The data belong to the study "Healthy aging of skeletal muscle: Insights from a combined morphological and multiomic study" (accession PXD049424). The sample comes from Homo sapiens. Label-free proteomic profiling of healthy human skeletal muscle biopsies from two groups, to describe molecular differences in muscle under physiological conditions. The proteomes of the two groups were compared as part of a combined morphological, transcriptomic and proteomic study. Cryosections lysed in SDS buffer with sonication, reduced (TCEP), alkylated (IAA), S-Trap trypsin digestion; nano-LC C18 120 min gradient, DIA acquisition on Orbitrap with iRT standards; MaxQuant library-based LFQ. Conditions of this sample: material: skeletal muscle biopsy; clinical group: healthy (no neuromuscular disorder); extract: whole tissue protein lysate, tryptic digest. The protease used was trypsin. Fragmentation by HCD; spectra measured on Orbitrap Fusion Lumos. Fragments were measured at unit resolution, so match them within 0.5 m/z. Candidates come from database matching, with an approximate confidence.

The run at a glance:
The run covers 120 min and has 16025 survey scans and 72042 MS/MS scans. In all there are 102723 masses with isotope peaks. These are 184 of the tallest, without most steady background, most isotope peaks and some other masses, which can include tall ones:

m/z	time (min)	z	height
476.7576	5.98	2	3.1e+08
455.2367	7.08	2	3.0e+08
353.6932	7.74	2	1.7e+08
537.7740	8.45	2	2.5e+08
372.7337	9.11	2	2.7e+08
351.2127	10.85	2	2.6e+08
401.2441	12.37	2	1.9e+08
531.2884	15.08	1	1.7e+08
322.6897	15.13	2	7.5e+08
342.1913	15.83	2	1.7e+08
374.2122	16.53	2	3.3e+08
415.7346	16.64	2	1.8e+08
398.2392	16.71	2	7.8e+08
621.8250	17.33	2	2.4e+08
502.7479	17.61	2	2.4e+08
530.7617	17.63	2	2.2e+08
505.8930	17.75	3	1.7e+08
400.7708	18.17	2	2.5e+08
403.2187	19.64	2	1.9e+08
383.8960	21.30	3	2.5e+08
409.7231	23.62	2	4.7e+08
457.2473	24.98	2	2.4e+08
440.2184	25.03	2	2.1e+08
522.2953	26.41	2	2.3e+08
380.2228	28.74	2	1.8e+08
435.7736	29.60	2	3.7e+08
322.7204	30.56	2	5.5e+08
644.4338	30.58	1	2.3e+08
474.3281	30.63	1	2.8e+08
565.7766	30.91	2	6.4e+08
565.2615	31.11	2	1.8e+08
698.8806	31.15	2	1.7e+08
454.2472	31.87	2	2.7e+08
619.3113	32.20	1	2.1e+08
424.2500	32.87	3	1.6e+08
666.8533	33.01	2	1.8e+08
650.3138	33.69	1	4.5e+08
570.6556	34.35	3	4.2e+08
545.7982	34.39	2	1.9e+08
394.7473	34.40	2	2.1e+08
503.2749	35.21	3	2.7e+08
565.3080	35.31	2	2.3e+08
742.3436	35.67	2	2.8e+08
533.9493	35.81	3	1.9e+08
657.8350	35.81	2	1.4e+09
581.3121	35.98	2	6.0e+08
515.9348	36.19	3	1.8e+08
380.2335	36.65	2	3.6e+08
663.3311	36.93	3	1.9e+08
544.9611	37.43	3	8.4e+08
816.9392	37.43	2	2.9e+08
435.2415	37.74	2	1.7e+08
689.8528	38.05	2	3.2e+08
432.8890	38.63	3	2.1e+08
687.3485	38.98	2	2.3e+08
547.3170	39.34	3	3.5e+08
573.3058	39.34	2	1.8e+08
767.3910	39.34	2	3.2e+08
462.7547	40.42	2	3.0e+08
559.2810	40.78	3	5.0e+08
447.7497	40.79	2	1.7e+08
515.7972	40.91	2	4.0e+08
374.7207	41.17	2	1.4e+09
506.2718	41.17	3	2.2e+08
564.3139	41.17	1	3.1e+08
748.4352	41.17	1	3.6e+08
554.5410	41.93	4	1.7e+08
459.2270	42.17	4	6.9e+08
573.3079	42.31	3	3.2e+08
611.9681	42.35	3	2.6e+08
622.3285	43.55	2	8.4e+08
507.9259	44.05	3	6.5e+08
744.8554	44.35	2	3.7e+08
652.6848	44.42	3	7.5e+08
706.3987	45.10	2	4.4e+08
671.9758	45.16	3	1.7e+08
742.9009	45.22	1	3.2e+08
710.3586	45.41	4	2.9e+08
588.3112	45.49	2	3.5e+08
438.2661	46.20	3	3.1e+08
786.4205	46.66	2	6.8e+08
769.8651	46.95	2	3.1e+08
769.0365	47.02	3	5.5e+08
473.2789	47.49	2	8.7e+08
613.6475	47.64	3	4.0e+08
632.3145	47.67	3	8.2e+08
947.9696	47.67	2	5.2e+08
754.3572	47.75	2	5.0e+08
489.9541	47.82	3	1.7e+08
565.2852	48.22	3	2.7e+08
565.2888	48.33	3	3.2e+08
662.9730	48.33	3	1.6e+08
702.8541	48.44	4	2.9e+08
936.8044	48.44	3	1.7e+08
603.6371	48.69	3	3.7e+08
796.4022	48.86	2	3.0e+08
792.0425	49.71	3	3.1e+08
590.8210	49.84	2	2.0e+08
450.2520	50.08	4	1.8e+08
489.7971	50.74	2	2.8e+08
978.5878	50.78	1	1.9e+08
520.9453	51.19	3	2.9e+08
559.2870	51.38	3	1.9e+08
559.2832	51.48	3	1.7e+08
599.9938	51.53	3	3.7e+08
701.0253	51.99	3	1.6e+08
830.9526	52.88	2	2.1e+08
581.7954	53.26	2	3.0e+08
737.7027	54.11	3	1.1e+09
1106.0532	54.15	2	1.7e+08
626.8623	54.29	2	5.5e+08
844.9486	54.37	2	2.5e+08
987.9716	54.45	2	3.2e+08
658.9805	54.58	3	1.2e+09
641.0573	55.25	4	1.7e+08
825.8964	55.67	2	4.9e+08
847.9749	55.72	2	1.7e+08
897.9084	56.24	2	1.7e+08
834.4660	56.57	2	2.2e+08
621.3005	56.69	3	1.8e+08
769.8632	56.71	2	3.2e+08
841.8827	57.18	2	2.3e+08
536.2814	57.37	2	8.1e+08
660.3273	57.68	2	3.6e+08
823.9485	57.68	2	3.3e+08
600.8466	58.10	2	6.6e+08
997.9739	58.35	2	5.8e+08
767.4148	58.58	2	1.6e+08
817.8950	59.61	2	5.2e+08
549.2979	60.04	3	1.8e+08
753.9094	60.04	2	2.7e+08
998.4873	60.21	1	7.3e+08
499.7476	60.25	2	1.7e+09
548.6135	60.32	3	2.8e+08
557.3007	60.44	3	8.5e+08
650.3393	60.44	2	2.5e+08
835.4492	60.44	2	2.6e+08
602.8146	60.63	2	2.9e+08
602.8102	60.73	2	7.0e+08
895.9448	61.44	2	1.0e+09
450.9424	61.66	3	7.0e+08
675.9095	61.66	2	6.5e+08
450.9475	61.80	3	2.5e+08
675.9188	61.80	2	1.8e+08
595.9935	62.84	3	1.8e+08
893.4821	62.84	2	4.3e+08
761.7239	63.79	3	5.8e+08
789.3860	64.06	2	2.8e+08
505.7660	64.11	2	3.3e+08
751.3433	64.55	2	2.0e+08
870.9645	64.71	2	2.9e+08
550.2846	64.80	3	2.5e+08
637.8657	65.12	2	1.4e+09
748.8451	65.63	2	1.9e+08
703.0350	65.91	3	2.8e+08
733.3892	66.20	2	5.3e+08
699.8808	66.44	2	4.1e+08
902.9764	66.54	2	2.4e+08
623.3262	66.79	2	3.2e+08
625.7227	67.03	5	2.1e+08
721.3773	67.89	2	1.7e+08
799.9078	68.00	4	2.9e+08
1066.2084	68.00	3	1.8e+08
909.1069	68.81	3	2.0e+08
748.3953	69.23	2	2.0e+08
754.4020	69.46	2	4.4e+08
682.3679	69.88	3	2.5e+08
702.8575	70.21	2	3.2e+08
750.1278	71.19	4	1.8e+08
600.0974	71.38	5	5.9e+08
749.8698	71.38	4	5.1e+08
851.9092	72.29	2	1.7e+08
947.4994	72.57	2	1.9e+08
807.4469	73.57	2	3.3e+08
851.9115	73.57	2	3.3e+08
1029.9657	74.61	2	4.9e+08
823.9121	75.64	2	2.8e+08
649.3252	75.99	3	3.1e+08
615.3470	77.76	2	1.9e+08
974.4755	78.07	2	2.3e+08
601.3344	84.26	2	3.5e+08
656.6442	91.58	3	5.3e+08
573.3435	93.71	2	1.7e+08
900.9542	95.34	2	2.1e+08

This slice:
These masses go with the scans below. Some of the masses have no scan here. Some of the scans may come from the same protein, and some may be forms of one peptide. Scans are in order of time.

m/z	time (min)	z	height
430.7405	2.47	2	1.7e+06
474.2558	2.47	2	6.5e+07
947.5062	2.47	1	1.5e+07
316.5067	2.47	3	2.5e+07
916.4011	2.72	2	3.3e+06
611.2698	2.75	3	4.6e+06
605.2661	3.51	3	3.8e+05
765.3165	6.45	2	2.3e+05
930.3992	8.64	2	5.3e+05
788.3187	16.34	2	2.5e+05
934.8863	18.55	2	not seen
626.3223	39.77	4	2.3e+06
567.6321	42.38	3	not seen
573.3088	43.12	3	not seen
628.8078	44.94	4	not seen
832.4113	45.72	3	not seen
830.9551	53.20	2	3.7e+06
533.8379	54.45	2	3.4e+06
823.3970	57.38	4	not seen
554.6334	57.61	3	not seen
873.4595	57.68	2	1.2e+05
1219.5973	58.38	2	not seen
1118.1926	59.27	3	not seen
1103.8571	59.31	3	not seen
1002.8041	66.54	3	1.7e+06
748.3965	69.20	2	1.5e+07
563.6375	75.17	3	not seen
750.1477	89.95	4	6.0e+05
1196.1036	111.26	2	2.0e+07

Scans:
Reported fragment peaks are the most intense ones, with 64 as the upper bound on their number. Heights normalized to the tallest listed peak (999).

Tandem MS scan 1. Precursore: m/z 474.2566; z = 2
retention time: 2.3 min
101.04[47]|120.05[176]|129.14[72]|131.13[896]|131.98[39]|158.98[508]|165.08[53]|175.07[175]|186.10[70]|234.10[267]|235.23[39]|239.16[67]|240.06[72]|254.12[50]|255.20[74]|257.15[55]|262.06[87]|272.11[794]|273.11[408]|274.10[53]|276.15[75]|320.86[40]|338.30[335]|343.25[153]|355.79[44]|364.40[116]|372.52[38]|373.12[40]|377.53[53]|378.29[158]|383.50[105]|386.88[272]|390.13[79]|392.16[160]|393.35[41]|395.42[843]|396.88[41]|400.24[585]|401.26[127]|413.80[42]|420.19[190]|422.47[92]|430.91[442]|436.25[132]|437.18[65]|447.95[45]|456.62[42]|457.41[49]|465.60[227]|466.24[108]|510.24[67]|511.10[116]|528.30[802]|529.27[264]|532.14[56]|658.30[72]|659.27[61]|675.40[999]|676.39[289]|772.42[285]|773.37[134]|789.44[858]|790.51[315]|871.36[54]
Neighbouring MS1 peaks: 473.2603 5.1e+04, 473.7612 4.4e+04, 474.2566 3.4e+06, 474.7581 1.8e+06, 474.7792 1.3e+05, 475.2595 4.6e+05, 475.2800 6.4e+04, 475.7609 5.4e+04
Sequence: SANFQKPR
Posterior probability: 99%
Close rivals: n/a
From: Myosin-7 (MYH7, P12883)
Peak labels: 175.07: y1, 272.11: y2, 400.24: y3, 528.30: y4, 675.40: y5, 338.30: y5++, 789.44: y6, 395.42: y6++, 430.91: y7++, 158.98: b2, 420.19: b4, 254.12: y2-H2O, 772.42: y6-NH3, 131.13: a2, 392.16: a4, 466.24: p-NH3++, 120.05: F immonium, 401.26: y3 M+1, 529.27: y4 M+1, 790.51: y6 M+1

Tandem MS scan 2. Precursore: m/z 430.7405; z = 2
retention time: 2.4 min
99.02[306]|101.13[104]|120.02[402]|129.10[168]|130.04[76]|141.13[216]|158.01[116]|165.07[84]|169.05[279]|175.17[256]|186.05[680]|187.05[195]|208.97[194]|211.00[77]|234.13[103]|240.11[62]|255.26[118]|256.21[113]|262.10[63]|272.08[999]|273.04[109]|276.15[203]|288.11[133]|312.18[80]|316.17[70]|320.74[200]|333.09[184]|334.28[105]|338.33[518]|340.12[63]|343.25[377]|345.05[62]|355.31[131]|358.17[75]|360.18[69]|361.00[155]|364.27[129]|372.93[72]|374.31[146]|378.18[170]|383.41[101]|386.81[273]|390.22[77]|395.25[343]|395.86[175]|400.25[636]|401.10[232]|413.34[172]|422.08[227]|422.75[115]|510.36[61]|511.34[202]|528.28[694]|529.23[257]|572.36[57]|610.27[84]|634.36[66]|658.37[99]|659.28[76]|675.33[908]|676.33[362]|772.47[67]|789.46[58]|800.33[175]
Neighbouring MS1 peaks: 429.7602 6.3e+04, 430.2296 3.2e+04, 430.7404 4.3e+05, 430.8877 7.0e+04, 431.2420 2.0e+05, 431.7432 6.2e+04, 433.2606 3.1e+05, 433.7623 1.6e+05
Against scan 1, the neutral mass is about 87.03 Da lighter. The two peak together, so the shorter may have broken off the longer in the ion source. Shared peaks include that scan's y1, y2, y3, y4, y5, y5++, y6 and y6++. Shifted by that mass: scan 1's b4 to 333.09 (b3 here).
Sequence: ANFQKPR
Posterior probability: 99%
Close rivals: n/a
From: Myosin-7 (MYH7, P12883)
Peak labels: 175.17: y1, 272.08: y2, 400.25: y3, 528.28: y4, 675.33: y5, 338.33: y5++, 789.46: y6, 395.25: y6++, 186.05: b2, 333.09: b3, 510.36: y4-H2O, 772.47: y6-NH3, 169.05: b2-NH3, 316.17: b3-NH3, 572.36: b5-NH3, 158.01: a2 or y1-NH3, 658.37: y5-NH3 or a6, 120.02: F immonium, 401.10: y3 M+1, 529.23: y4 M+1, 676.33: y5 M+1

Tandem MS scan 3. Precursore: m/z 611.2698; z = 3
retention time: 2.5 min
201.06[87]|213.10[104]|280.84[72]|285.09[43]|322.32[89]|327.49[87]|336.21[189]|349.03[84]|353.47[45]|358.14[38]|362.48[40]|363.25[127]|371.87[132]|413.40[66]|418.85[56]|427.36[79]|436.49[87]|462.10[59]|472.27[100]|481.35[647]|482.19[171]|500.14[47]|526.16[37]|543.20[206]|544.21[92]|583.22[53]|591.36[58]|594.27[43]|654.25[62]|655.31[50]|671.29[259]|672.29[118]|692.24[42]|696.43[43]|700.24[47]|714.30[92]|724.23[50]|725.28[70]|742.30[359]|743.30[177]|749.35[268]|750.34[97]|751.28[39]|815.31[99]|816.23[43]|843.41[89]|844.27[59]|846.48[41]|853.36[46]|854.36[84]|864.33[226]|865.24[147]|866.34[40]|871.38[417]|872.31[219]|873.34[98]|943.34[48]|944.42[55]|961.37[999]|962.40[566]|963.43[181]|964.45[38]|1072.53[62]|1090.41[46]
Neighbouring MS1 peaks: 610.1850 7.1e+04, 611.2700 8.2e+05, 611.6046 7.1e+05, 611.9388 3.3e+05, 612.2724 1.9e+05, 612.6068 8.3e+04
Sequence: QREEQAEPDGTEEADK
Posterior probability: 99%
Close rivals: n/a
From: Myosin-7 (MYH7, P12883)
Peak labels: 462.10: y4, 591.36: y5, 692.24: y6, 749.35: y7, 864.33: y8, 961.37: y9, 481.35: y9++, 1090.41: y10, 285.09: b2, 543.20: b4, 671.29: b5, 336.21: b5++, 742.30: b6, 371.87: b6++, 871.38: b7, 436.49: b7++, 943.34: y9-H2O, 472.27: y9-H2O++, 526.16: b4-NH3, 654.25: b5-NH3, 724.23: b6-H2O, 725.28: b6-NH3, 853.36: b7-H2O, 854.36: b7-NH3, 714.30: a6, 544.21: b4 M+1, 672.29: b5 M+1, 743.30: b6 M+1, 865.24: y8 M+1, 872.31: b7 M+1, 962.40: y9 M+1

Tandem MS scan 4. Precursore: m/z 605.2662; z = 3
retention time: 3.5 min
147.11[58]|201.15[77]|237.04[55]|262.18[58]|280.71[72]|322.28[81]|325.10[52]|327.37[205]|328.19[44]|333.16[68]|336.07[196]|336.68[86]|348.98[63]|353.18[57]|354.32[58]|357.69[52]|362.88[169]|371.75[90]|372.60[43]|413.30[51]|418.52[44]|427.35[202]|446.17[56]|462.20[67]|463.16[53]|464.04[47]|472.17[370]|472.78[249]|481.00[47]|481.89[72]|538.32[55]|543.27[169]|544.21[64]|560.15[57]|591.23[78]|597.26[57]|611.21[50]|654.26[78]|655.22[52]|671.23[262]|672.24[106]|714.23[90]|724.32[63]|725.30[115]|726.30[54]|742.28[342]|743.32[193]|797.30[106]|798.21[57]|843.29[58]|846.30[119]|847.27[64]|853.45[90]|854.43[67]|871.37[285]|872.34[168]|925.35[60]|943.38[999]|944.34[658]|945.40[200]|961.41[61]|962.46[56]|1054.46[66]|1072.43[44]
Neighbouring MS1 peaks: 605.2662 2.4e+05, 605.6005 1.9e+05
Sequence: QREEQAEPD(-18.01)GTEEADK
Posterior probability: 40%
Close rivals: QREEQAEPDGT(-18.01)EEADK 40%; QREEQAEPDGTE(-18.01)EADK 5%
These differ only in where the modification sits.
From: Myosin-7 (MYH7, P12883)
Peak labels (first sequence): 147.11: y1, 262.18: y2, 333.16: y3, 462.20: y4, 591.23: y5, 846.30: y8, 943.38: y9, 472.17: y9++, 1072.43: y10, 543.27: b4, 671.23: b5, 336.07: b5++, 742.28: b6, 371.75: b6++, 871.37: b7, 925.35: y9-H2O, 654.26: b5-NH3, 724.32: b6-H2O, 725.30: b6-NH3, 427.35: b7-H2O++, 714.23: a6, 544.21: b4 M+1, 672.24: b5 M+1, 726.30: b6-NH3 M+1, 743.32: b6 M+1, 847.27: y8 M+1, 872.34: b7 M+1, 944.34: y9 M+1

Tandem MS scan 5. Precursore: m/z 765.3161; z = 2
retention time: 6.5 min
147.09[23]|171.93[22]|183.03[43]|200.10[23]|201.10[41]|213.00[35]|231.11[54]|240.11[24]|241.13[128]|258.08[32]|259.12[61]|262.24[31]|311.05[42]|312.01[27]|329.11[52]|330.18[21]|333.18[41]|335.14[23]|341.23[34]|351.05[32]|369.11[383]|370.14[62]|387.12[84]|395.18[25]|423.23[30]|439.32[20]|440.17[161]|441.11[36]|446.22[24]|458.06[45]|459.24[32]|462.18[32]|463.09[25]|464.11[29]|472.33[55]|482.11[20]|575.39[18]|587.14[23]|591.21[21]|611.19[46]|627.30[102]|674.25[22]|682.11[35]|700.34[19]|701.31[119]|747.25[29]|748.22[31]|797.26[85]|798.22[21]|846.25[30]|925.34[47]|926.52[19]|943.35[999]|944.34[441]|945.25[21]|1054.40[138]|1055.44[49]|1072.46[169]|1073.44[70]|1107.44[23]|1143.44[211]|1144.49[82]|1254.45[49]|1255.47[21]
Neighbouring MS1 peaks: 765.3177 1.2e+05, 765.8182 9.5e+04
Sequence: EEQAEPDGT(-18.01)EEADK
Posterior probability: 50%
Close rivals: EEQAEPD(-18.01)GTEEADK 35%; EEQAEPDGTE(-18.01)EADK 5%
These differ only in where the modification sits.
From: Myosin-7 (MYH7, P12883)
Peak labels (first sequence): 147.09: y1, 262.24: y2, 333.18: y3, 462.18: y4, 591.21: y5, 674.25: y6, 846.25: y8, 943.35: y9, 472.33: y9++, 1072.46: y10, 1143.44: y11, 259.12: b2, 387.12: b3, 458.06: b4, 587.14: b5, 925.34: y9-H2O, 1054.40: y10-H2O, 1254.45: y12-NH3, 627.30: y12-H2O++, 241.13: b2-H2O, 369.11: b3-H2O, 440.17: b4-H2O, 231.11: a2, 926.52: y9-H2O M+1, 944.34: y9 M+1, 1073.44: y10 M+1, 1144.49: y11 M+1, 1255.47: y12-NH3 M+1

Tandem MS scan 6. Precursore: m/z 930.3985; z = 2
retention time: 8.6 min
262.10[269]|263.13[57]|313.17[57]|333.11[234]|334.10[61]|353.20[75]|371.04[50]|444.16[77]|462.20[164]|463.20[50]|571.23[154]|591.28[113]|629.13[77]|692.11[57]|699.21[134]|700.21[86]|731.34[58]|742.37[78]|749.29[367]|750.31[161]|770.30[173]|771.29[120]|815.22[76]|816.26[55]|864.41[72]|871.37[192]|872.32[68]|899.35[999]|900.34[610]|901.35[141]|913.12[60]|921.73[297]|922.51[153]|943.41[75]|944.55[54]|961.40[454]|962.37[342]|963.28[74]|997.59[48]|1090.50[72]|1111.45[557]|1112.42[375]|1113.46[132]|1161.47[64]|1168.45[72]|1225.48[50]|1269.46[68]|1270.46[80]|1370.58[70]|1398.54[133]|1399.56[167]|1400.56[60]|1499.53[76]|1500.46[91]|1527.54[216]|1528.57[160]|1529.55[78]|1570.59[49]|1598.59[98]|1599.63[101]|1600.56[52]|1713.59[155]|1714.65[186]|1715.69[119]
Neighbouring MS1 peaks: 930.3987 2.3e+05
Compared with scan 3, the neutral mass is about 27.99 Da heavier. Shared peaks include that scan's y4, y5, y7, y8, y9 and y10. Moved by the same mass: that scan's b2 to 313.17, b4 to 571.23, b5 to 699.21, b6 to 770.30, b7 to 899.35.
Sequence: (+27.99)-QREEQAEPDGTEEADK
Posterior probability: 90%
Close rivals: n/a
From: Myosin-7 (MYH7, P12883)
Peak labels: 262.10: y2, 333.11: y3, 462.20: y4, 591.28: y5, 749.29: y7, 864.41: y8, 961.40: y9, 1090.50: y10, 1161.47: y11, 313.17: b2, 571.23: b4, 699.21: b5, 770.30: b6, 899.35: b7, 1111.45: b9, 1168.45: b10, 1269.46: b11, 1398.54: b12, 1527.54: b13, 1598.59: b14, 1713.59: b15, 444.16: y4-H2O, 731.34: y7-H2O, 943.41: y9-H2O, 742.37: a6, 871.37: a7, 1370.58: a12, 1499.53: a13, 1570.59: a14, 463.20: y4 M+1, 750.31: y7 M+1, 900.34: b7 M+1, 944.55: y9-H2O M+1, 962.37: y9 M+1, 1112.42: b9 M+1, 1528.57: b13 M+1, 1599.63: b14 M+1, 1714.65: b15 M+1

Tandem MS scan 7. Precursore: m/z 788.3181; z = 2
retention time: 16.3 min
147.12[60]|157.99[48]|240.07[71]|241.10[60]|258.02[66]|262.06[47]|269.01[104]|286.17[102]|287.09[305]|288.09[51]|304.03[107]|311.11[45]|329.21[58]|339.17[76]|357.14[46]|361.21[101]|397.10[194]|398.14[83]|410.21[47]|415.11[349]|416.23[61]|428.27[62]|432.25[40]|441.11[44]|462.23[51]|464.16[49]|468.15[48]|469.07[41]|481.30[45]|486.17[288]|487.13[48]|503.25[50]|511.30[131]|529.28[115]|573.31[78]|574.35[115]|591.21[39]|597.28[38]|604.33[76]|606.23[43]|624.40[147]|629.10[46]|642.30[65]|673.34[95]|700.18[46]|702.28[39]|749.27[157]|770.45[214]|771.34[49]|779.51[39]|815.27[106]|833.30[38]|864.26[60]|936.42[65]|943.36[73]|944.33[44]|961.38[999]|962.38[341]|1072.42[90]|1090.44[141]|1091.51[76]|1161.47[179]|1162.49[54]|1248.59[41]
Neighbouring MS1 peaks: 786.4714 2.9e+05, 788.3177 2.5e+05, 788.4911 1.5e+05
Relative to scan 6, this peptide measures about 284.16 Da lighter. The peaks in common include scan 6's y2, y4, y5, y7, y8, y9, y10 and y11. Shifted by that mass: that scan's b4 to 287.09 (b2 here), b5 to 415.11 (b3 here), b6 to 486.17 (b4 here).
Sequence: (+27.99)-EEQAEPDGTEEADK
Posterior probability: 80%
Close rivals: n/a
From: Myosin-7 (MYH7, P12883), if the peptide is right
Peak labels: 147.12: y1, 262.06: y2, 462.23: y4, 591.21: y5, 749.27: y7, 864.26: y8, 961.38: y9, 481.30: y9++, 1090.44: y10, 1161.47: y11, 157.99: b1, 287.09: b2, 415.11: b3, 486.17: b4, 573.31: y5-H2O, 943.36: y9-H2O, 1072.42: y10-H2O, 269.01: b2-H2O, 397.10: b3-H2O, 468.15: b4-H2O, 597.28: b5-H2O, 416.23: b3 M+1, 487.13: b4 M+1, 962.38: y9 M+1, 1091.51: y10 M+1, 1162.49: y11 M+1

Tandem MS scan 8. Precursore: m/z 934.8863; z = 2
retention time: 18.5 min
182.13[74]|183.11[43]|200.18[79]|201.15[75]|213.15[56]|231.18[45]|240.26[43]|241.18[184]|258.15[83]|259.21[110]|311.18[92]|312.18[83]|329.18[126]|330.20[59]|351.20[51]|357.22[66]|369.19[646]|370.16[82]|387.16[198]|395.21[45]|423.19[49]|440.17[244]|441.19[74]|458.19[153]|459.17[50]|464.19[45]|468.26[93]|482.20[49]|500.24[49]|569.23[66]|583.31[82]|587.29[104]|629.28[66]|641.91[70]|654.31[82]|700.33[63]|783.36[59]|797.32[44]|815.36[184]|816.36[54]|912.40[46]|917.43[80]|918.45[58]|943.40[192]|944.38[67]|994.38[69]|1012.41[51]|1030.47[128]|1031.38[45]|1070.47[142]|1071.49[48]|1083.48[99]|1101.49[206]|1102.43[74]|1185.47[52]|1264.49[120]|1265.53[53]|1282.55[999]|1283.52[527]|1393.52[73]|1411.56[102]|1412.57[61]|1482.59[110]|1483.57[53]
Sequence: EEQAEPDGTEEADKSAY
Posterior probability: 99%
Close rivals: n/a
From: Myosin-7 (MYH7, P12883)
Peak labels: 182.13: y1, 468.26: y4, 583.31: y5, 654.31: y6, 783.36: y7, 912.40: y8, 1070.47: y10, 1185.47: y11, 1282.55: y12, 641.91: y12++, 1411.56: y13, 1482.59: y14, 259.21: b2, 387.16: b3, 458.19: b4, 587.29: b5, 1264.49: y12-H2O, 1393.52: y13-H2O, 241.18: b2-H2O, 369.19: b3-H2O, 440.17: b4-H2O, 569.23: b5-H2O, 231.18: a2, 459.17: b4 M+1, 1071.49: y10 M+1, 1283.52: y12 M+1, 1412.57: y13 M+1, 1483.57: y14 M+1

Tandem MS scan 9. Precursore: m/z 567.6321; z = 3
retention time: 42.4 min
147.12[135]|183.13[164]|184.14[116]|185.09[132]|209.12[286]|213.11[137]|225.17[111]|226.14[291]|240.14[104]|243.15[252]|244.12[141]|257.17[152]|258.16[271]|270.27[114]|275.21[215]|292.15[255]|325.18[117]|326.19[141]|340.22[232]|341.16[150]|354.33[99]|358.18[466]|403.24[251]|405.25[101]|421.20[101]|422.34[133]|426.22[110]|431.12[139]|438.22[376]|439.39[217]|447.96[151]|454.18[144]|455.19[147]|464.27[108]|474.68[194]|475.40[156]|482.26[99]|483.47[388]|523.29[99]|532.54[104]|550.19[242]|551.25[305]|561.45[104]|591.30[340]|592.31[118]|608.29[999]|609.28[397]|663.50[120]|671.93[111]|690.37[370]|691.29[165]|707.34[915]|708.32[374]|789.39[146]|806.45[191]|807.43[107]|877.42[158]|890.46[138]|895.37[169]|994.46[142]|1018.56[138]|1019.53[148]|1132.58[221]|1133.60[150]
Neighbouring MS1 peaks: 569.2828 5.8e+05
Sequence: NKDPLN(-17.03)ETVVGLYQK
Posterior probability: 70%
Close rivals: n/a
From: Myosin-7 (MYH7, P12883) (or a close relative), if the peptide is right
Peak labels: 147.12: y1, 275.21: y2, 438.22: y3, 551.25: y4, 608.29: y5, 707.34: y6, 354.33: y6++, 806.45: y7, 454.18: y8++, 243.15: b2, 358.18: b3, 455.19: b4, 895.37: b8, 994.46: b9, 257.17: y2-H2O, 258.16: y2-NH3, 421.20: y3-NH3, 591.30: y5-NH3, 690.37: y6-NH3, 789.39: y7-NH3, 890.46: y8-NH3, 1018.56: y9-H2O, 1019.53: y9-NH3, 877.42: b8-H2O, 1132.58: b11-H2O, 592.31: y5-NH3 M+1, 609.28: y5 M+1, 691.29: y6-NH3 M+1, 708.32: y6 M+1, 807.43: y7 M+1

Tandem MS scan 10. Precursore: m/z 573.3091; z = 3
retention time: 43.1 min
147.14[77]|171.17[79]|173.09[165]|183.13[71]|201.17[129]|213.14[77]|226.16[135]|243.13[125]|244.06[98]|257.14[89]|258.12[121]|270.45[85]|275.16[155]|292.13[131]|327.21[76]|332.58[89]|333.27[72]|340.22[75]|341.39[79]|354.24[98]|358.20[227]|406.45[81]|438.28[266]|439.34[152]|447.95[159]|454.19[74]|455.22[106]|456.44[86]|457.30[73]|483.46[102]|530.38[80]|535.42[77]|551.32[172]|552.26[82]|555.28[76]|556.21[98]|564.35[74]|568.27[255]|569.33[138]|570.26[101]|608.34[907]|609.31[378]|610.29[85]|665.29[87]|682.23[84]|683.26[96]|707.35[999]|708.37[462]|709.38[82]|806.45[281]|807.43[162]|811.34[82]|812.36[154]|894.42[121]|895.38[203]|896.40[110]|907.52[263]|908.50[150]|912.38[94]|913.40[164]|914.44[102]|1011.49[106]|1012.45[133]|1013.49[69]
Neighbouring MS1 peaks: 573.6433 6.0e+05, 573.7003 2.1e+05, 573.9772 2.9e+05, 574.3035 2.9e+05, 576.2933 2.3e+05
Sequence: NKDPLNETVVGLYQK
Posterior probability: 99%
Close rivals: n/a
From: Myosin-7 (MYH7, P12883) (or a close relative)
Peak labels: 147.14: y1, 275.16: y2, 438.28: y3, 551.32: y4, 608.34: y5, 707.35: y6, 354.24: y6++, 806.45: y7, 907.52: y8, 454.19: y8++, 535.42: y14+++, 243.13: b2, 358.20: b3, 455.22: b4, 568.27: b5, 811.34: b7, 406.45: b7++, 912.38: b8, 1011.49: b9, 257.14: y2-H2O, 258.12: y2-NH3, 226.16: b2-NH3, 340.22: b3-H2O, 665.29: b6-NH3, 894.42: b8-H2O, 552.26: y4 M+1, 609.31: y5 M+1, 708.37: y6 M+1, 807.43: y7 M+1, 908.50: y8 M+1

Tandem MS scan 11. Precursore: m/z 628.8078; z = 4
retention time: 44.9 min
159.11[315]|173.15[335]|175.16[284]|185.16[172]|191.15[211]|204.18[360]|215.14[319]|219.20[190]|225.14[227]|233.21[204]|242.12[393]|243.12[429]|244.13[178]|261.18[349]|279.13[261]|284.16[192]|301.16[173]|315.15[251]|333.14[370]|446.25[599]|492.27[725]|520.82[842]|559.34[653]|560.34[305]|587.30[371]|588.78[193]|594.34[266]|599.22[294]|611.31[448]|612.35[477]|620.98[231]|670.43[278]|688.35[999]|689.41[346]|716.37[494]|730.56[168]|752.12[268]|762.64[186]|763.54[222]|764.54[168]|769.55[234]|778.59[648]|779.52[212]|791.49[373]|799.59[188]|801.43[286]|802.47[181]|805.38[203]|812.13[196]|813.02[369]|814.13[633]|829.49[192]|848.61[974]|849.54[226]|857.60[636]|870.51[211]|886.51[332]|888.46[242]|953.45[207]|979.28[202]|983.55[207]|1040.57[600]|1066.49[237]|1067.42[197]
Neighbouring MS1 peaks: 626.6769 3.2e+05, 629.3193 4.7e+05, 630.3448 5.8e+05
Sequence: TLC(+57.02)LEGVLSC(+57.02)QPHESLGEVIDR
Posterior probability: 25%
Close rivals: LQQFFNHHM(+15.99)FVLEQEEYKK as its M+1 isotope 20%
Peak labels (first sequence): 175.16: y1, 688.35: y6, 801.43: y7, 888.46: y8, 814.13: y14++, 215.14: b2, 886.51: b8, 813.02: b14++, 599.22: b5-H2O, 870.51: y15++ or y8-H2O, 689.41: y6 M+1, 802.47: y7 M+1

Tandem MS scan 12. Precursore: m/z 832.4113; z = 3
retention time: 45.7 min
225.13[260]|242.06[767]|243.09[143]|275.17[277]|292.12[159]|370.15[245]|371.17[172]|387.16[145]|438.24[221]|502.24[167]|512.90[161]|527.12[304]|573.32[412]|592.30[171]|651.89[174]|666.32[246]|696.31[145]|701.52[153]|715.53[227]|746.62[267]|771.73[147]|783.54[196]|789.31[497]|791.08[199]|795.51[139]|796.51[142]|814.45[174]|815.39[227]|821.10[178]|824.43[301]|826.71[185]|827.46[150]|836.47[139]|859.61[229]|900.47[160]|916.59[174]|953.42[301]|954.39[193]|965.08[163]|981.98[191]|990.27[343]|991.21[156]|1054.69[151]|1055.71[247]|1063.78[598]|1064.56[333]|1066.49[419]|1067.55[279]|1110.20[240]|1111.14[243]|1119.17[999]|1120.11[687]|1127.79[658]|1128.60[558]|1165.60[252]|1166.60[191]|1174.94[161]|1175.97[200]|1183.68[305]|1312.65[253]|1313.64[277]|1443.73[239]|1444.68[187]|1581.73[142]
Sequence: LQQFFNHHMFVLEQEEYKK
Posterior probability: 99%
Close rivals: n/a
From: Myosin-7 (MYH7, P12883) (or a close relative)
Peak labels: 275.17: y2, 438.24: y3, 696.31: y5, 824.43: y6, 953.42: y7, 1066.49: y8, 1165.60: y9, 1312.65: y10, 1443.73: y11, 791.08: y12++, 859.61: y13++, 573.32: y13+++, 916.59: y14++, 990.27: y15++, 1063.78: y16++, 1127.79: y17++, 242.06: b2, 370.15: b3, 527.12: b8++, 592.30: b9++, 715.53: b11++, 771.73: b12++, 836.47: b13++, 900.47: b14++, 965.08: b15++, 1111.14: b17++, 1174.94: b18++, 1054.69: y16-H2O++, 225.13: b2-NH3, 827.46: b13-H2O++, 826.71: p-H2O+++, 954.39: y7 M+1, 1067.55: y8 M+1, 1166.60: y9 M+1, 1444.68: y11 M+1

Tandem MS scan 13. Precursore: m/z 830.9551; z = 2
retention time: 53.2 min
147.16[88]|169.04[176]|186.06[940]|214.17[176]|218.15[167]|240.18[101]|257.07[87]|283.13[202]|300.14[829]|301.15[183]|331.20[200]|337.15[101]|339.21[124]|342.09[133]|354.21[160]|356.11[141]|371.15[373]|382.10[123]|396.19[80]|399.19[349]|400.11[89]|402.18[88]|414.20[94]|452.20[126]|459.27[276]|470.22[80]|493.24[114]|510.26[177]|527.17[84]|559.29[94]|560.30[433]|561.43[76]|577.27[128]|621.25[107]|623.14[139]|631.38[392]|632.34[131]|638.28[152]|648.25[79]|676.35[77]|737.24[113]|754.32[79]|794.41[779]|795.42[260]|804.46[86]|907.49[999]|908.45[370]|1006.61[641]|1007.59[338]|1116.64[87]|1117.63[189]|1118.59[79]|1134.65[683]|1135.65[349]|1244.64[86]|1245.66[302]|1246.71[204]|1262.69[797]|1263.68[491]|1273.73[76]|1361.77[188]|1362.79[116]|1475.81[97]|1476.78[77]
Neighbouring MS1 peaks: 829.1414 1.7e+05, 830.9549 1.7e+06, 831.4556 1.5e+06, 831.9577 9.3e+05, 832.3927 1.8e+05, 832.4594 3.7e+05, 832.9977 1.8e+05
Sequence: GQNVQQVIYATGALAK
Posterior probability: 99%
Close rivals: n/a
From: Myosin-7 (MYH7, P12883)
Peak labels: 147.16: y1, 218.15: y2, 331.20: y3, 402.18: y4, 459.27: y5, 560.30: y6, 631.38: y7, 794.41: y8, 907.49: y9, 1006.61: y10, 1134.65: y11, 1262.69: y12, 1361.77: y13, 1475.81: y14, 186.06: b2, 300.14: b3, 399.19: b4, 527.17: b5, 754.32: b7, 1116.64: y11-H2O, 1117.63: y11-NH3, 1244.64: y12-H2O, 1245.66: y12-NH3, 169.04: b2-NH3, 283.13: b3-NH3, 382.10: b4-NH3, 510.26: b5-NH3, 638.28: b6-NH3, 737.24: b7-NH3, 371.15: a4, 400.11: b4 M+1, 561.43: y6 M+1, 632.34: y7 M+1, 795.42: y8 M+1, 908.45: y9 M+1, 1007.59: y10 M+1, 1118.59: y11-NH3 M+1, 1135.65: y11 M+1, 1246.71: y12-NH3 M+1, 1263.68: y12 M+1, 1362.79: y13 M+1, 1476.78: y14 M+1

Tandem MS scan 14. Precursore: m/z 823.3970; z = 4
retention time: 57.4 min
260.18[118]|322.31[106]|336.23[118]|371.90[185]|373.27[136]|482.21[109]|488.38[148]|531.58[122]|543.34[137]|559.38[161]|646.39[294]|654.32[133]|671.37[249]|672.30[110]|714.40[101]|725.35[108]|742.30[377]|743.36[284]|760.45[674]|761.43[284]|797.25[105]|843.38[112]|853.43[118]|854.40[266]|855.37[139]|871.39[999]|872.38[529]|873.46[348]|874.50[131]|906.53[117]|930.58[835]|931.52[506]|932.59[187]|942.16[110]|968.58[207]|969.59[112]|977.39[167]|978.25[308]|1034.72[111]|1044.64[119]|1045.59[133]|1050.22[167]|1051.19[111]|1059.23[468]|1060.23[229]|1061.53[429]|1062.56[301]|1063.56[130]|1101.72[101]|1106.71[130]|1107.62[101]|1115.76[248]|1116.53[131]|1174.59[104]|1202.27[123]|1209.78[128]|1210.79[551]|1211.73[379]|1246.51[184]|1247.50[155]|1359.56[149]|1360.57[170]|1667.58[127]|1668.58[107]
Sequence: QREEQAEPD(-18.01)GTEEADKSAYLMGLNSADLLK
Posterior probability: 35%
Close rivals: QREEQAEPDGT(-18.01)EEADKSAYLMGLNSADLLK 15%; QREEQAEPDGTEEADKS(-18.01)AYLMGLNSADLLK 15%; QREEQAEPDGTEEAD(-18.01)KSAYLMGLNSADLLK 10%
These differ only in where the modification sits.
From: Myosin-7 (MYH7, P12883), if the peptide is right
Peak labels (first sequence): 260.18: y2, 373.27: y3, 488.38: y4, 559.38: y5, 646.39: y6, 760.45: y7, 930.58: y9, 1061.53: y10, 531.58: y10++, 1174.59: y11, 1034.72: y19++, 1210.79: y23++, 543.34: b4, 671.37: b5, 336.23: b5++, 742.30: b6, 371.90: b6++, 871.39: b7, 1667.58: b15, 942.16: b17++, 977.39: b18++, 1059.23: b19++, 1115.76: b20++, 1209.78: b22++, 1044.64: y10-NH3, 654.32: b5-NH3, 725.35: b6-NH3, 853.43: b7-H2O, 854.40: b7-NH3, 1050.22: b19-H2O++, 1106.71: b20-H2O++, 714.40: a6, 843.38: a7, 968.58: b18-H2O++ or b8, 672.30: b5 M+1, 761.43: y7 M+1, 855.37: b7-NH3 M+1, 872.38: b7 M+1, 931.52: y9 M+1, 1062.56: y10 M+1, 1668.58: b15 M+1

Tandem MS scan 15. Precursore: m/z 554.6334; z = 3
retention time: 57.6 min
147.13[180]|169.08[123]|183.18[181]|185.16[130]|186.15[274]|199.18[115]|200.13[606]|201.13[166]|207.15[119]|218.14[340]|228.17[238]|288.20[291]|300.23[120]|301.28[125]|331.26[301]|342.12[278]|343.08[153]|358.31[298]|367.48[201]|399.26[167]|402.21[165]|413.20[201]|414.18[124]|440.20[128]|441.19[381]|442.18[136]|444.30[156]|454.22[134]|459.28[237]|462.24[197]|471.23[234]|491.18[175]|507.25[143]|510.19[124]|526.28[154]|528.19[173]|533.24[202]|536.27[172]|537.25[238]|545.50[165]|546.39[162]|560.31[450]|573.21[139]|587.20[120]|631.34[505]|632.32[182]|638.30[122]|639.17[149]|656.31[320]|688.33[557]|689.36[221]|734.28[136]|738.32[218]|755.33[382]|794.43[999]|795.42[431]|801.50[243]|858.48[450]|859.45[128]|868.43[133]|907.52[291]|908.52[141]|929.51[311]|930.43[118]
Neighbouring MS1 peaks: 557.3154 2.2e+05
Compared with scan 13, this peptide measures about 0.98 Da heavier. Recurring here: scan 13's y2, y3, y4, y5, y6, y7, y8 and y9.
Sequence: GQNVQ(+0.98)QVIYATGALAK
Posterior probability: 75%
Close rivals: GQNVQQ(+0.98)VIYATGALAK 20%
These differ only in where the modification sits.
From: Myosin-7 (MYH7, P12883)
Peak labels (first sequence): 147.13: y1, 218.14: y2, 331.26: y3, 402.21: y4, 459.28: y5, 560.31: y6, 631.34: y7, 794.43: y8, 907.52: y9, 454.22: y9++, 186.15: b2, 399.26: b4, 528.19: b5, 656.31: b6, 755.33: b7, 868.43: b8, 200.13: y2-H2O, 441.19: y5-H2O, 169.08: b2-NH3, 510.19: b5-H2O, 638.30: b6-H2O, 738.32: b7-NH3, 507.25: b9-H2O++, 442.18: y5-H2O M+1, 795.42: y8 M+1, 908.52: y9 M+1

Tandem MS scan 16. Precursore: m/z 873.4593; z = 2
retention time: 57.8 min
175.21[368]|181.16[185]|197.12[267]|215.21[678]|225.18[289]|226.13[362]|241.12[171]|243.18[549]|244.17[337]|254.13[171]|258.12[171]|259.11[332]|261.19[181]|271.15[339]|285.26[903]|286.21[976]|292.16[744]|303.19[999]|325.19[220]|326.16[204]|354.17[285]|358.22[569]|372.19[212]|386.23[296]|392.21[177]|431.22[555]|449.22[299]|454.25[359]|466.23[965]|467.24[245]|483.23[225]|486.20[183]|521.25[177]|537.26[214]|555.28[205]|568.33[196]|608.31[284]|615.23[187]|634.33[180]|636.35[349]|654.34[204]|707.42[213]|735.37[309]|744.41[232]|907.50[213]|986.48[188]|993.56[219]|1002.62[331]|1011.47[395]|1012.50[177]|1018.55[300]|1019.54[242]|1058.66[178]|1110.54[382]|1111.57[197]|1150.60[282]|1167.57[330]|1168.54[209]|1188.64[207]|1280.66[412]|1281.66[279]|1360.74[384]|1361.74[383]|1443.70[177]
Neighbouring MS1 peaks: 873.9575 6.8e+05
Sequence: not identified

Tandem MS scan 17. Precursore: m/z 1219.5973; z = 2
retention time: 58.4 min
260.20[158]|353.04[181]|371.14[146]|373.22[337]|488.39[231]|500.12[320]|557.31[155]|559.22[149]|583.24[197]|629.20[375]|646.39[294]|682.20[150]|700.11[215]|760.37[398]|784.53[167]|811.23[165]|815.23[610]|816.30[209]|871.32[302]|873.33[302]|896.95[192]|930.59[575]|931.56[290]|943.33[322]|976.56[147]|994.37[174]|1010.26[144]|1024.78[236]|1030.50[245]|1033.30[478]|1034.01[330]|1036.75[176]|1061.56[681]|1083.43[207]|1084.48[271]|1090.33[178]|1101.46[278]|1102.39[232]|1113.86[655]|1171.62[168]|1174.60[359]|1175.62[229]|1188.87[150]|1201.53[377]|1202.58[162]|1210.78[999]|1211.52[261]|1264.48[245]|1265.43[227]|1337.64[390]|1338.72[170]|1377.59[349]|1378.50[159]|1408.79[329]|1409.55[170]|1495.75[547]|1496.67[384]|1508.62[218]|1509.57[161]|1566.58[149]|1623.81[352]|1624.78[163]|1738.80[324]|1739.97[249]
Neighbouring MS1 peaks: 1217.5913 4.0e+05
Sequence: PDGTEEADKSAYLMGLNSADLLK
Posterior probability: 99%
Close rivals: n/a
From: Myosin-7 (MYH7, P12883)
Peak labels: 260.20: y2, 373.22: y3, 488.39: y4, 559.22: y5, 646.39: y6, 760.37: y7, 873.33: y8, 930.59: y9, 1061.56: y10, 1174.60: y11, 1337.64: y12, 1408.79: y13, 1495.75: y14, 1623.81: y15, 1738.80: y16, 1113.86: y21++, 371.14: b4, 500.12: b5, 629.20: b6, 700.11: b7, 815.23: b8, 943.33: b9, 1030.50: b10, 1101.46: b11, 1264.48: b12, 1377.59: b13, 1508.62: b14, 353.04: b4-H2O, 682.20: b7-H2O, 1083.43: b11-H2O, 1084.48: b11-NH3, 1210.78: p-H2O++, 1211.52: p-NH3++, 816.30: b8 M+1, 931.56: y9 M+1, 1102.39: b11 M+1, 1175.62: y11 M+1, 1265.43: b12 M+1, 1338.72: y12 M+1, 1378.50: b13 M+1, 1496.67: y14 M+1, 1509.57: b14 M+1, 1624.78: y15 M+1, 1739.97: y16 M+1

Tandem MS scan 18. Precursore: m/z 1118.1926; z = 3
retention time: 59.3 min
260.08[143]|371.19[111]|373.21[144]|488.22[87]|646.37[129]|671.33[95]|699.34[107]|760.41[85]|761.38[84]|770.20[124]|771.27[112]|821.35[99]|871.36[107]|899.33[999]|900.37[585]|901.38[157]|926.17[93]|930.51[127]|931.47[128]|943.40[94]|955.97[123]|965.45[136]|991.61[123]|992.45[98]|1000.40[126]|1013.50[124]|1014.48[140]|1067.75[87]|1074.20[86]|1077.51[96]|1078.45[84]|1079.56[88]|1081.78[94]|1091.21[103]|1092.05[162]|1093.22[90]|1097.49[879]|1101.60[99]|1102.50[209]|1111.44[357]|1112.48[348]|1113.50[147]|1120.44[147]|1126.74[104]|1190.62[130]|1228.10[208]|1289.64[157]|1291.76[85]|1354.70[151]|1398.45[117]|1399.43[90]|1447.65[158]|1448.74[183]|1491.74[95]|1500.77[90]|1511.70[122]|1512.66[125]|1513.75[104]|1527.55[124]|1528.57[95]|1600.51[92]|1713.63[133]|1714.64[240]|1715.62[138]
Compared with scan 6, this peptide measures about 1492.77 Da heavier. The peaks in common include scan 6's b5, b6, b7, b9, b12, b13 and b15.
Sequence: (+27.99)-QREEQAEPDGTEEADKSAYLM(+15.99)GLNSADLLK
Posterior probability: 85%
Close rivals: n/a
From: Myosin-7 (MYH7, P12883)
Peak labels: 260.08: y2, 373.21: y3, 488.22: y4, 646.37: y6, 760.41: y7, 930.51: y9, 1077.51: y10, 1190.62: y11, 1511.70: y14, 699.34: b5, 770.20: b6, 899.33: b7, 1111.44: b9, 1398.45: b12, 1527.55: b13, 1713.63: b15, 1000.40: b18++, 1081.78: b19++, 991.61: b18-H2O++, 871.36: a7, 955.97: b17-H2O++ or b26+++, 900.37: b7 M+1, 1078.45: y10 M+1, 1399.43: b12 M+1, 1528.57: b13 M+1

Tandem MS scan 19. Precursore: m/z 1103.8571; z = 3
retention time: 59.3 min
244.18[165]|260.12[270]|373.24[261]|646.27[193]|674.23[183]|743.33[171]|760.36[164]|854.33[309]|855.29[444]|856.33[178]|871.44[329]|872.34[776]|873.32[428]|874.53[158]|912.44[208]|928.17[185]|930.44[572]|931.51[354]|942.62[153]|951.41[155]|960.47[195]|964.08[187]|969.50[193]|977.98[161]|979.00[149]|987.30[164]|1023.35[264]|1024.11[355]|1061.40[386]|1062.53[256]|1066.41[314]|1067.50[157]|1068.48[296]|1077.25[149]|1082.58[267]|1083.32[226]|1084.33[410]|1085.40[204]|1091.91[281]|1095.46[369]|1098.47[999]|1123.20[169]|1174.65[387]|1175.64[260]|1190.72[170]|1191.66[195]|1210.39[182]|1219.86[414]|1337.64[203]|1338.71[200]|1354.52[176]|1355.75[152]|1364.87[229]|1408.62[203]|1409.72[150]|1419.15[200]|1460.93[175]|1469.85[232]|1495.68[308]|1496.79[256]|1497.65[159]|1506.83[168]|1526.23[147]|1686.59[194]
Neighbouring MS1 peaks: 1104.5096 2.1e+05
Against scan 17, the neutral mass is about 871.37 Da heavier. Shared peaks include that scan's y6, y7, y9, y10, y11, y12, y13 and y14. Moved by the same mass: scan 17's b8 to 1686.59 (b15 here).
Sequence: Q(+0.98)REEQAEPDGTEEADKSAYLMGLNSADLLK
Posterior probability: 50%
Close rivals: QREEQ(+0.98)AEPDGTEEADKSAYLMGLNSADLLK 40%
These differ only in where the modification sits.
From: Myosin-7 (MYH7, P12883)
Peak labels (first sequence): 260.12: y2, 373.24: y3, 646.27: y6, 760.36: y7, 930.44: y9, 1061.40: y10, 1174.65: y11, 1337.64: y12, 1408.62: y13, 1495.68: y14, 1219.86: y23++, 872.34: b7, 969.50: b8, 1084.33: b9, 1686.59: b15, 987.30: b18++, 1068.48: b19++, 1190.72: b21++, 912.44: y9-H2O, 854.33: b7-H2O, 855.29: b7-NH3, 1066.41: b9-H2O, 1354.52: b12-NH3, 977.98: b18-H2O++, 743.33: b6 or y7-NH3, 951.41: b17++ or b8-H2O, 856.33: b7-NH3 M+1, 873.32: b7 M+1, 931.51: y9 M+1, 1062.53: y10 M+1, 1067.50: b9-H2O M+1, 1085.40: b9 M+1, 1175.64: y11 M+1, 1338.71: y12 M+1, 1409.72: y13 M+1, 1496.79: y14 M+1

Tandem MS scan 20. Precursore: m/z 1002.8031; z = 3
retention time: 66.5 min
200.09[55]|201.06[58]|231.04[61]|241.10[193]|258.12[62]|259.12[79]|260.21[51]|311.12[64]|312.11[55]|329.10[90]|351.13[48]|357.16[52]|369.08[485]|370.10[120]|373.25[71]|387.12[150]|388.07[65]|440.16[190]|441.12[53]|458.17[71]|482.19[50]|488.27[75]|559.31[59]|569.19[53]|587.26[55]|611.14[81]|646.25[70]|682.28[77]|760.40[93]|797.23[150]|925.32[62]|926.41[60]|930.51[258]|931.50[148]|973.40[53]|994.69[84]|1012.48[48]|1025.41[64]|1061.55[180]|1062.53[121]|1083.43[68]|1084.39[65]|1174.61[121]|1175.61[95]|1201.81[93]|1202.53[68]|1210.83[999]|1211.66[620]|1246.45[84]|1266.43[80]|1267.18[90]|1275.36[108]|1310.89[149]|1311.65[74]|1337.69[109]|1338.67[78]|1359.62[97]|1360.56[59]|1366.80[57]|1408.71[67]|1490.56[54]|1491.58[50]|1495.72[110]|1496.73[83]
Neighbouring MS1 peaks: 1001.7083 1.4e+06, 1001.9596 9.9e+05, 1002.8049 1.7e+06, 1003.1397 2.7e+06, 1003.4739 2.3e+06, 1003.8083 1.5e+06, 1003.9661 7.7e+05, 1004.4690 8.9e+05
Sequence: EEQAEPDGTEEAD(-18.01)KSAYLMGLNSADLLK
Posterior probability: 40%
Close rivals: EEQAEPDGTE(-18.01)EADKSAYLMGLNSADLLK 15%; EEQAEPDGTEE(-18.01)ADKSAYLMGLNSADLLK 15%; EEQAEPD(-18.01)GTEEADKSAYLMGLNSADLLK 15%
These differ only in where the modification sits.
From: Myosin-7 (MYH7, P12883), if the peptide is right
Peak labels (first sequence): 373.25: y3, 488.27: y4, 559.31: y5, 646.25: y6, 760.40: y7, 930.51: y9, 1061.55: y10, 1174.61: y11, 1337.69: y12, 1408.71: y13, 1495.72: y14, 1025.41: y19++, 1210.83: y23++, 1275.36: y24++, 1310.89: y25++, 259.12: b2, 387.12: b3, 458.17: b4, 587.26: b5, 973.40: b18++, 1201.81: y23-H2O++, 241.10: b2-H2O, 369.08: b3-H2O, 440.16: b4-H2O, 569.19: b5-H2O, 231.04: a2, 931.50: y9 M+1, 1062.53: y10 M+1, 1175.61: y11 M+1, 1338.67: y12 M+1, 1496.73: y14 M+1

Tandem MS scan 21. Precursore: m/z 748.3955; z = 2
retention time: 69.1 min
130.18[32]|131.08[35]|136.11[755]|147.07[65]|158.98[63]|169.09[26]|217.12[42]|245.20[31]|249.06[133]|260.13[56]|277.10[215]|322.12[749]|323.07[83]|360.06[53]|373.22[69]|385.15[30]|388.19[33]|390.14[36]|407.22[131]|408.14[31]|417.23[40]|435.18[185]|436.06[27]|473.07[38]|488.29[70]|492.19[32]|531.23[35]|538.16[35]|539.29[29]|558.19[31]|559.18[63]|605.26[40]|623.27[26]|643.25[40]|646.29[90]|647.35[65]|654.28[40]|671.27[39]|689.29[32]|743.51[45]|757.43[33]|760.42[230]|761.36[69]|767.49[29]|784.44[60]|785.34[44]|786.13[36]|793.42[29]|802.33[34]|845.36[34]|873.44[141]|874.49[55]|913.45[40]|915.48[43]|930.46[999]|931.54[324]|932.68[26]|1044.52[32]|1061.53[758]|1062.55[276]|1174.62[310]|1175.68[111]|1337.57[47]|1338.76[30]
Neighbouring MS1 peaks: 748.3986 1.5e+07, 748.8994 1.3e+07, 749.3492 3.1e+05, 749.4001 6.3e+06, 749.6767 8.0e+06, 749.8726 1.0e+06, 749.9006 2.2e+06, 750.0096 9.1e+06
Compared with scan 17, the neutral mass is about 942.40 Da lighter. Recurring here: that scan's y5, y6, y7, y8, y9, y10, y11 and y12. Moved by the same mass: that scan's b11 to 158.98 (b2 here), b12 to 322.12 (b3 here), b13 to 435.18 (b4 here).
Sequence: SAYLMGLNSADLLK
Posterior probability: 99%
Close rivals: n/a
From: Myosin-7 (MYH7, P12883) (or a close relative)
Peak labels: 147.07: y1, 260.13: y2, 373.22: y3, 488.29: y4, 559.18: y5, 646.29: y6, 760.42: y7, 873.44: y8, 930.46: y9, 1061.53: y10, 531.23: y10++, 1174.62: y11, 1337.57: y12, 158.98: b2, 322.12: b3, 435.18: b4, 623.27: b6, 913.45: y9-NH3, 1044.52: y10-NH3, 417.23: b4-H2O, 605.26: b6-H2O, 131.08: a2, 407.22: a4, 538.16: a5, 136.11: Y immonium, 436.06: b4 M+1, 761.36: y7 M+1, 874.49: y8 M+1, 931.54: y9 M+1, 1062.55: y10 M+1, 1175.68: y11 M+1, 1338.76: y12 M+1

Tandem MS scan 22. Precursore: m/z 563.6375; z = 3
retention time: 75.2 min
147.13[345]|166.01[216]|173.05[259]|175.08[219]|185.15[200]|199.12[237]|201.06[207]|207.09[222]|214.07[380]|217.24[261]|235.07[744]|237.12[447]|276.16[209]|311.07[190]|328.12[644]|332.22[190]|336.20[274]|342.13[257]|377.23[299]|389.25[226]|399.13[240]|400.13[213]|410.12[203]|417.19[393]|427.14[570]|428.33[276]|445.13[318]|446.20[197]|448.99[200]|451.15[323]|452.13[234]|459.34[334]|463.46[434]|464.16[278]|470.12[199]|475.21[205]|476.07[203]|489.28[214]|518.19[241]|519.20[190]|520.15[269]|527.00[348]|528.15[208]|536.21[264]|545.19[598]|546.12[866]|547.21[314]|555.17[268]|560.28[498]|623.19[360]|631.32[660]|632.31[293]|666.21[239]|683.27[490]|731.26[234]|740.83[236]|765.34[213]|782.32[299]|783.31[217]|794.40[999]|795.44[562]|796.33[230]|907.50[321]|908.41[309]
Relative to scan 13, the neutral mass is about 28.00 Da heavier. Recurring here: scan 13's y1, y5, y6, y7, y8 and y9. Shifted by that mass: scan 13's b2 to 214.07, b3 to 328.12, b4 to 427.14, b5 to 555.17, b7 to 782.32.
Sequence: (+27.99)-GQNVQQVIYATGALAK
Posterior probability: 85%
Close rivals: n/a
From: Myosin-7 (MYH7, P12883)
Peak labels: 147.13: y1, 459.34: y5, 560.28: y6, 631.32: y7, 794.40: y8, 907.50: y9, 214.07: b2, 328.12: b3, 427.14: b4, 555.17: b5, 683.27: b6, 782.32: b7, 201.06: y2-NH3, 311.07: b3-NH3, 410.12: b4-NH3, 666.21: b6-NH3, 765.34: b7-NH3, 399.13: a4, 632.31: y7 M+1, 795.44: y8 M+1

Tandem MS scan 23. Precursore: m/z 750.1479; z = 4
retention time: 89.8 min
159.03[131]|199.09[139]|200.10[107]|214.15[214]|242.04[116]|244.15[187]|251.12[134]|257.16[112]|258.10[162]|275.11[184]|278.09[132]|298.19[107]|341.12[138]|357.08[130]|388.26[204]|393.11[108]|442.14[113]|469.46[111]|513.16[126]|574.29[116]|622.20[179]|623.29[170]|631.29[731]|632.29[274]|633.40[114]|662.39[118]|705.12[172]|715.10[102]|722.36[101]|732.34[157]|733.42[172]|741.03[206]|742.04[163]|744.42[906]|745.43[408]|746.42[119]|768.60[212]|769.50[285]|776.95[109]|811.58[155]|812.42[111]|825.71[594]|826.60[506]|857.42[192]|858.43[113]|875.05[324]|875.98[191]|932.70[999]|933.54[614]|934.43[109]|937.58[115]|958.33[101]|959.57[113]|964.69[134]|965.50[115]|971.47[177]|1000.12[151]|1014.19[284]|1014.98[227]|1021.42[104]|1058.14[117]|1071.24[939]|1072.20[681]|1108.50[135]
Sequence: GK(+27.99)PEAHFSLIHYAGIVDYNIIGWLQK
Posterior probability: 50%
Close rivals: (+27.99)-GKPEAHFSLIHYAGIVDYNIIGWLQK 20%
These differ only in where the modification sits.
From: Myosin-7 (MYH7, P12883), if the peptide is right
Peak labels (first sequence): 275.11: y2, 388.26: y3, 574.29: y4, 631.29: y5, 744.42: y6, 857.42: y7, 971.47: y8, 214.15: b2, 1108.50: b10, 825.71: b15++, 875.05: b16++, 932.70: b17++, 1014.19: b18++, 1071.24: b19++, 258.10: y2-NH3, 159.03: W immonium, 632.29: y5 M+1, 745.43: y6 M+1, 858.43: y7 M+1

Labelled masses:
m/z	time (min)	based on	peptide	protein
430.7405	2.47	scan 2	ANFQKPR	MYH7
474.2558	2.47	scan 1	SANFQKPR	MYH7
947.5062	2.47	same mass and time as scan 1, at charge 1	SANFQKPR	MYH7
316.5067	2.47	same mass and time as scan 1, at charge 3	SANFQKPR	MYH7
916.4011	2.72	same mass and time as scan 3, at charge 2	QREEQAEPDGTEEADK	MYH7
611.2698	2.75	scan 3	QREEQAEPDGTEEADK	MYH7
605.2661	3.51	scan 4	QREEQAEPD(-18.01)GTEEADK (site uncertain)	MYH7
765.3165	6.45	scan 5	EEQAEPDGT(-18.01)EEADK (site uncertain)	MYH7
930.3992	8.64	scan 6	(+27.99)-QREEQAEPDGTEEADK	MYH7
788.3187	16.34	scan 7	(+27.99)-EEQAEPDGTEEADK (uncertain)	MYH7, if the peptide is right
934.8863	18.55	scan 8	EEQAEPDGTEEADKSAY	MYH7
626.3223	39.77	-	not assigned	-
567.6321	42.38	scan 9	NKDPLN(-17.03)ETVVGLYQK (uncertain)	MYH7 (or a close relative), if the peptide is right
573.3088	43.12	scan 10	NKDPLNETVVGLYQK	MYH7 (or a close relative)
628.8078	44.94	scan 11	TLC(+57.02)LEGVLSC(+57.02)QPHESLGEVIDR (only a guess)	-
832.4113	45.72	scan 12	LQQFFNHHMFVLEQEEYKK	MYH7 (or a close relative)
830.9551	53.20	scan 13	GQNVQQVIYATGALAK	MYH7
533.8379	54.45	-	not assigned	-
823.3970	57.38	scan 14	QREEQAEPD(-18.01)GTEEADKSAYLMGLNSADLLK (only a guess)	MYH7, if the peptide is right
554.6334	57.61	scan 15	GQNVQ(+0.98)QVIYATGALAK (site uncertain)	MYH7
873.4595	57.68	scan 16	not assigned	-
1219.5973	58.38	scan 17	PDGTEEADKSAYLMGLNSADLLK	MYH7
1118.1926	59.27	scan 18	(+27.99)-QREEQAEPDGTEEADKSAYLM(+15.99)GLNSADLLK	MYH7
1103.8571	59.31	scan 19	Q(+0.98)REEQAEPDGTEEADKSAYLMGLNSADLLK (site uncertain)	MYH7
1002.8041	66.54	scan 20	EEQAEPDGTEEAD(-18.01)KSAYLMGLNSADLLK (only a guess)	MYH7, if the peptide is right
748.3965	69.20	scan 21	SAYLMGLNSADLLK	MYH7 (or a close relative)
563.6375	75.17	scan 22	(+27.99)-GQNVQQVIYATGALAK	MYH7
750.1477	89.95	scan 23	GK(+27.99)PEAHFSLIHYAGIVDYNIIGWLQK (only a guess)	MYH7, if the peptide is right
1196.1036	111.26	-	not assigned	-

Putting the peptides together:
- Scans 1, 2, 3, 4, 5, 6, 8, 10, 12, 13, 15, 17, 18, 19, 21 and 22: 11 peptides of Myosin-7 (MYH7, P12883). These scans cover residues 368-397, 414-429, 485-503, 560-567 and 597-611 of its 1935 residues. 3 of the peptides could also come from a close relative. Scans 7, 9, 14, 20 and 23 may belong here too.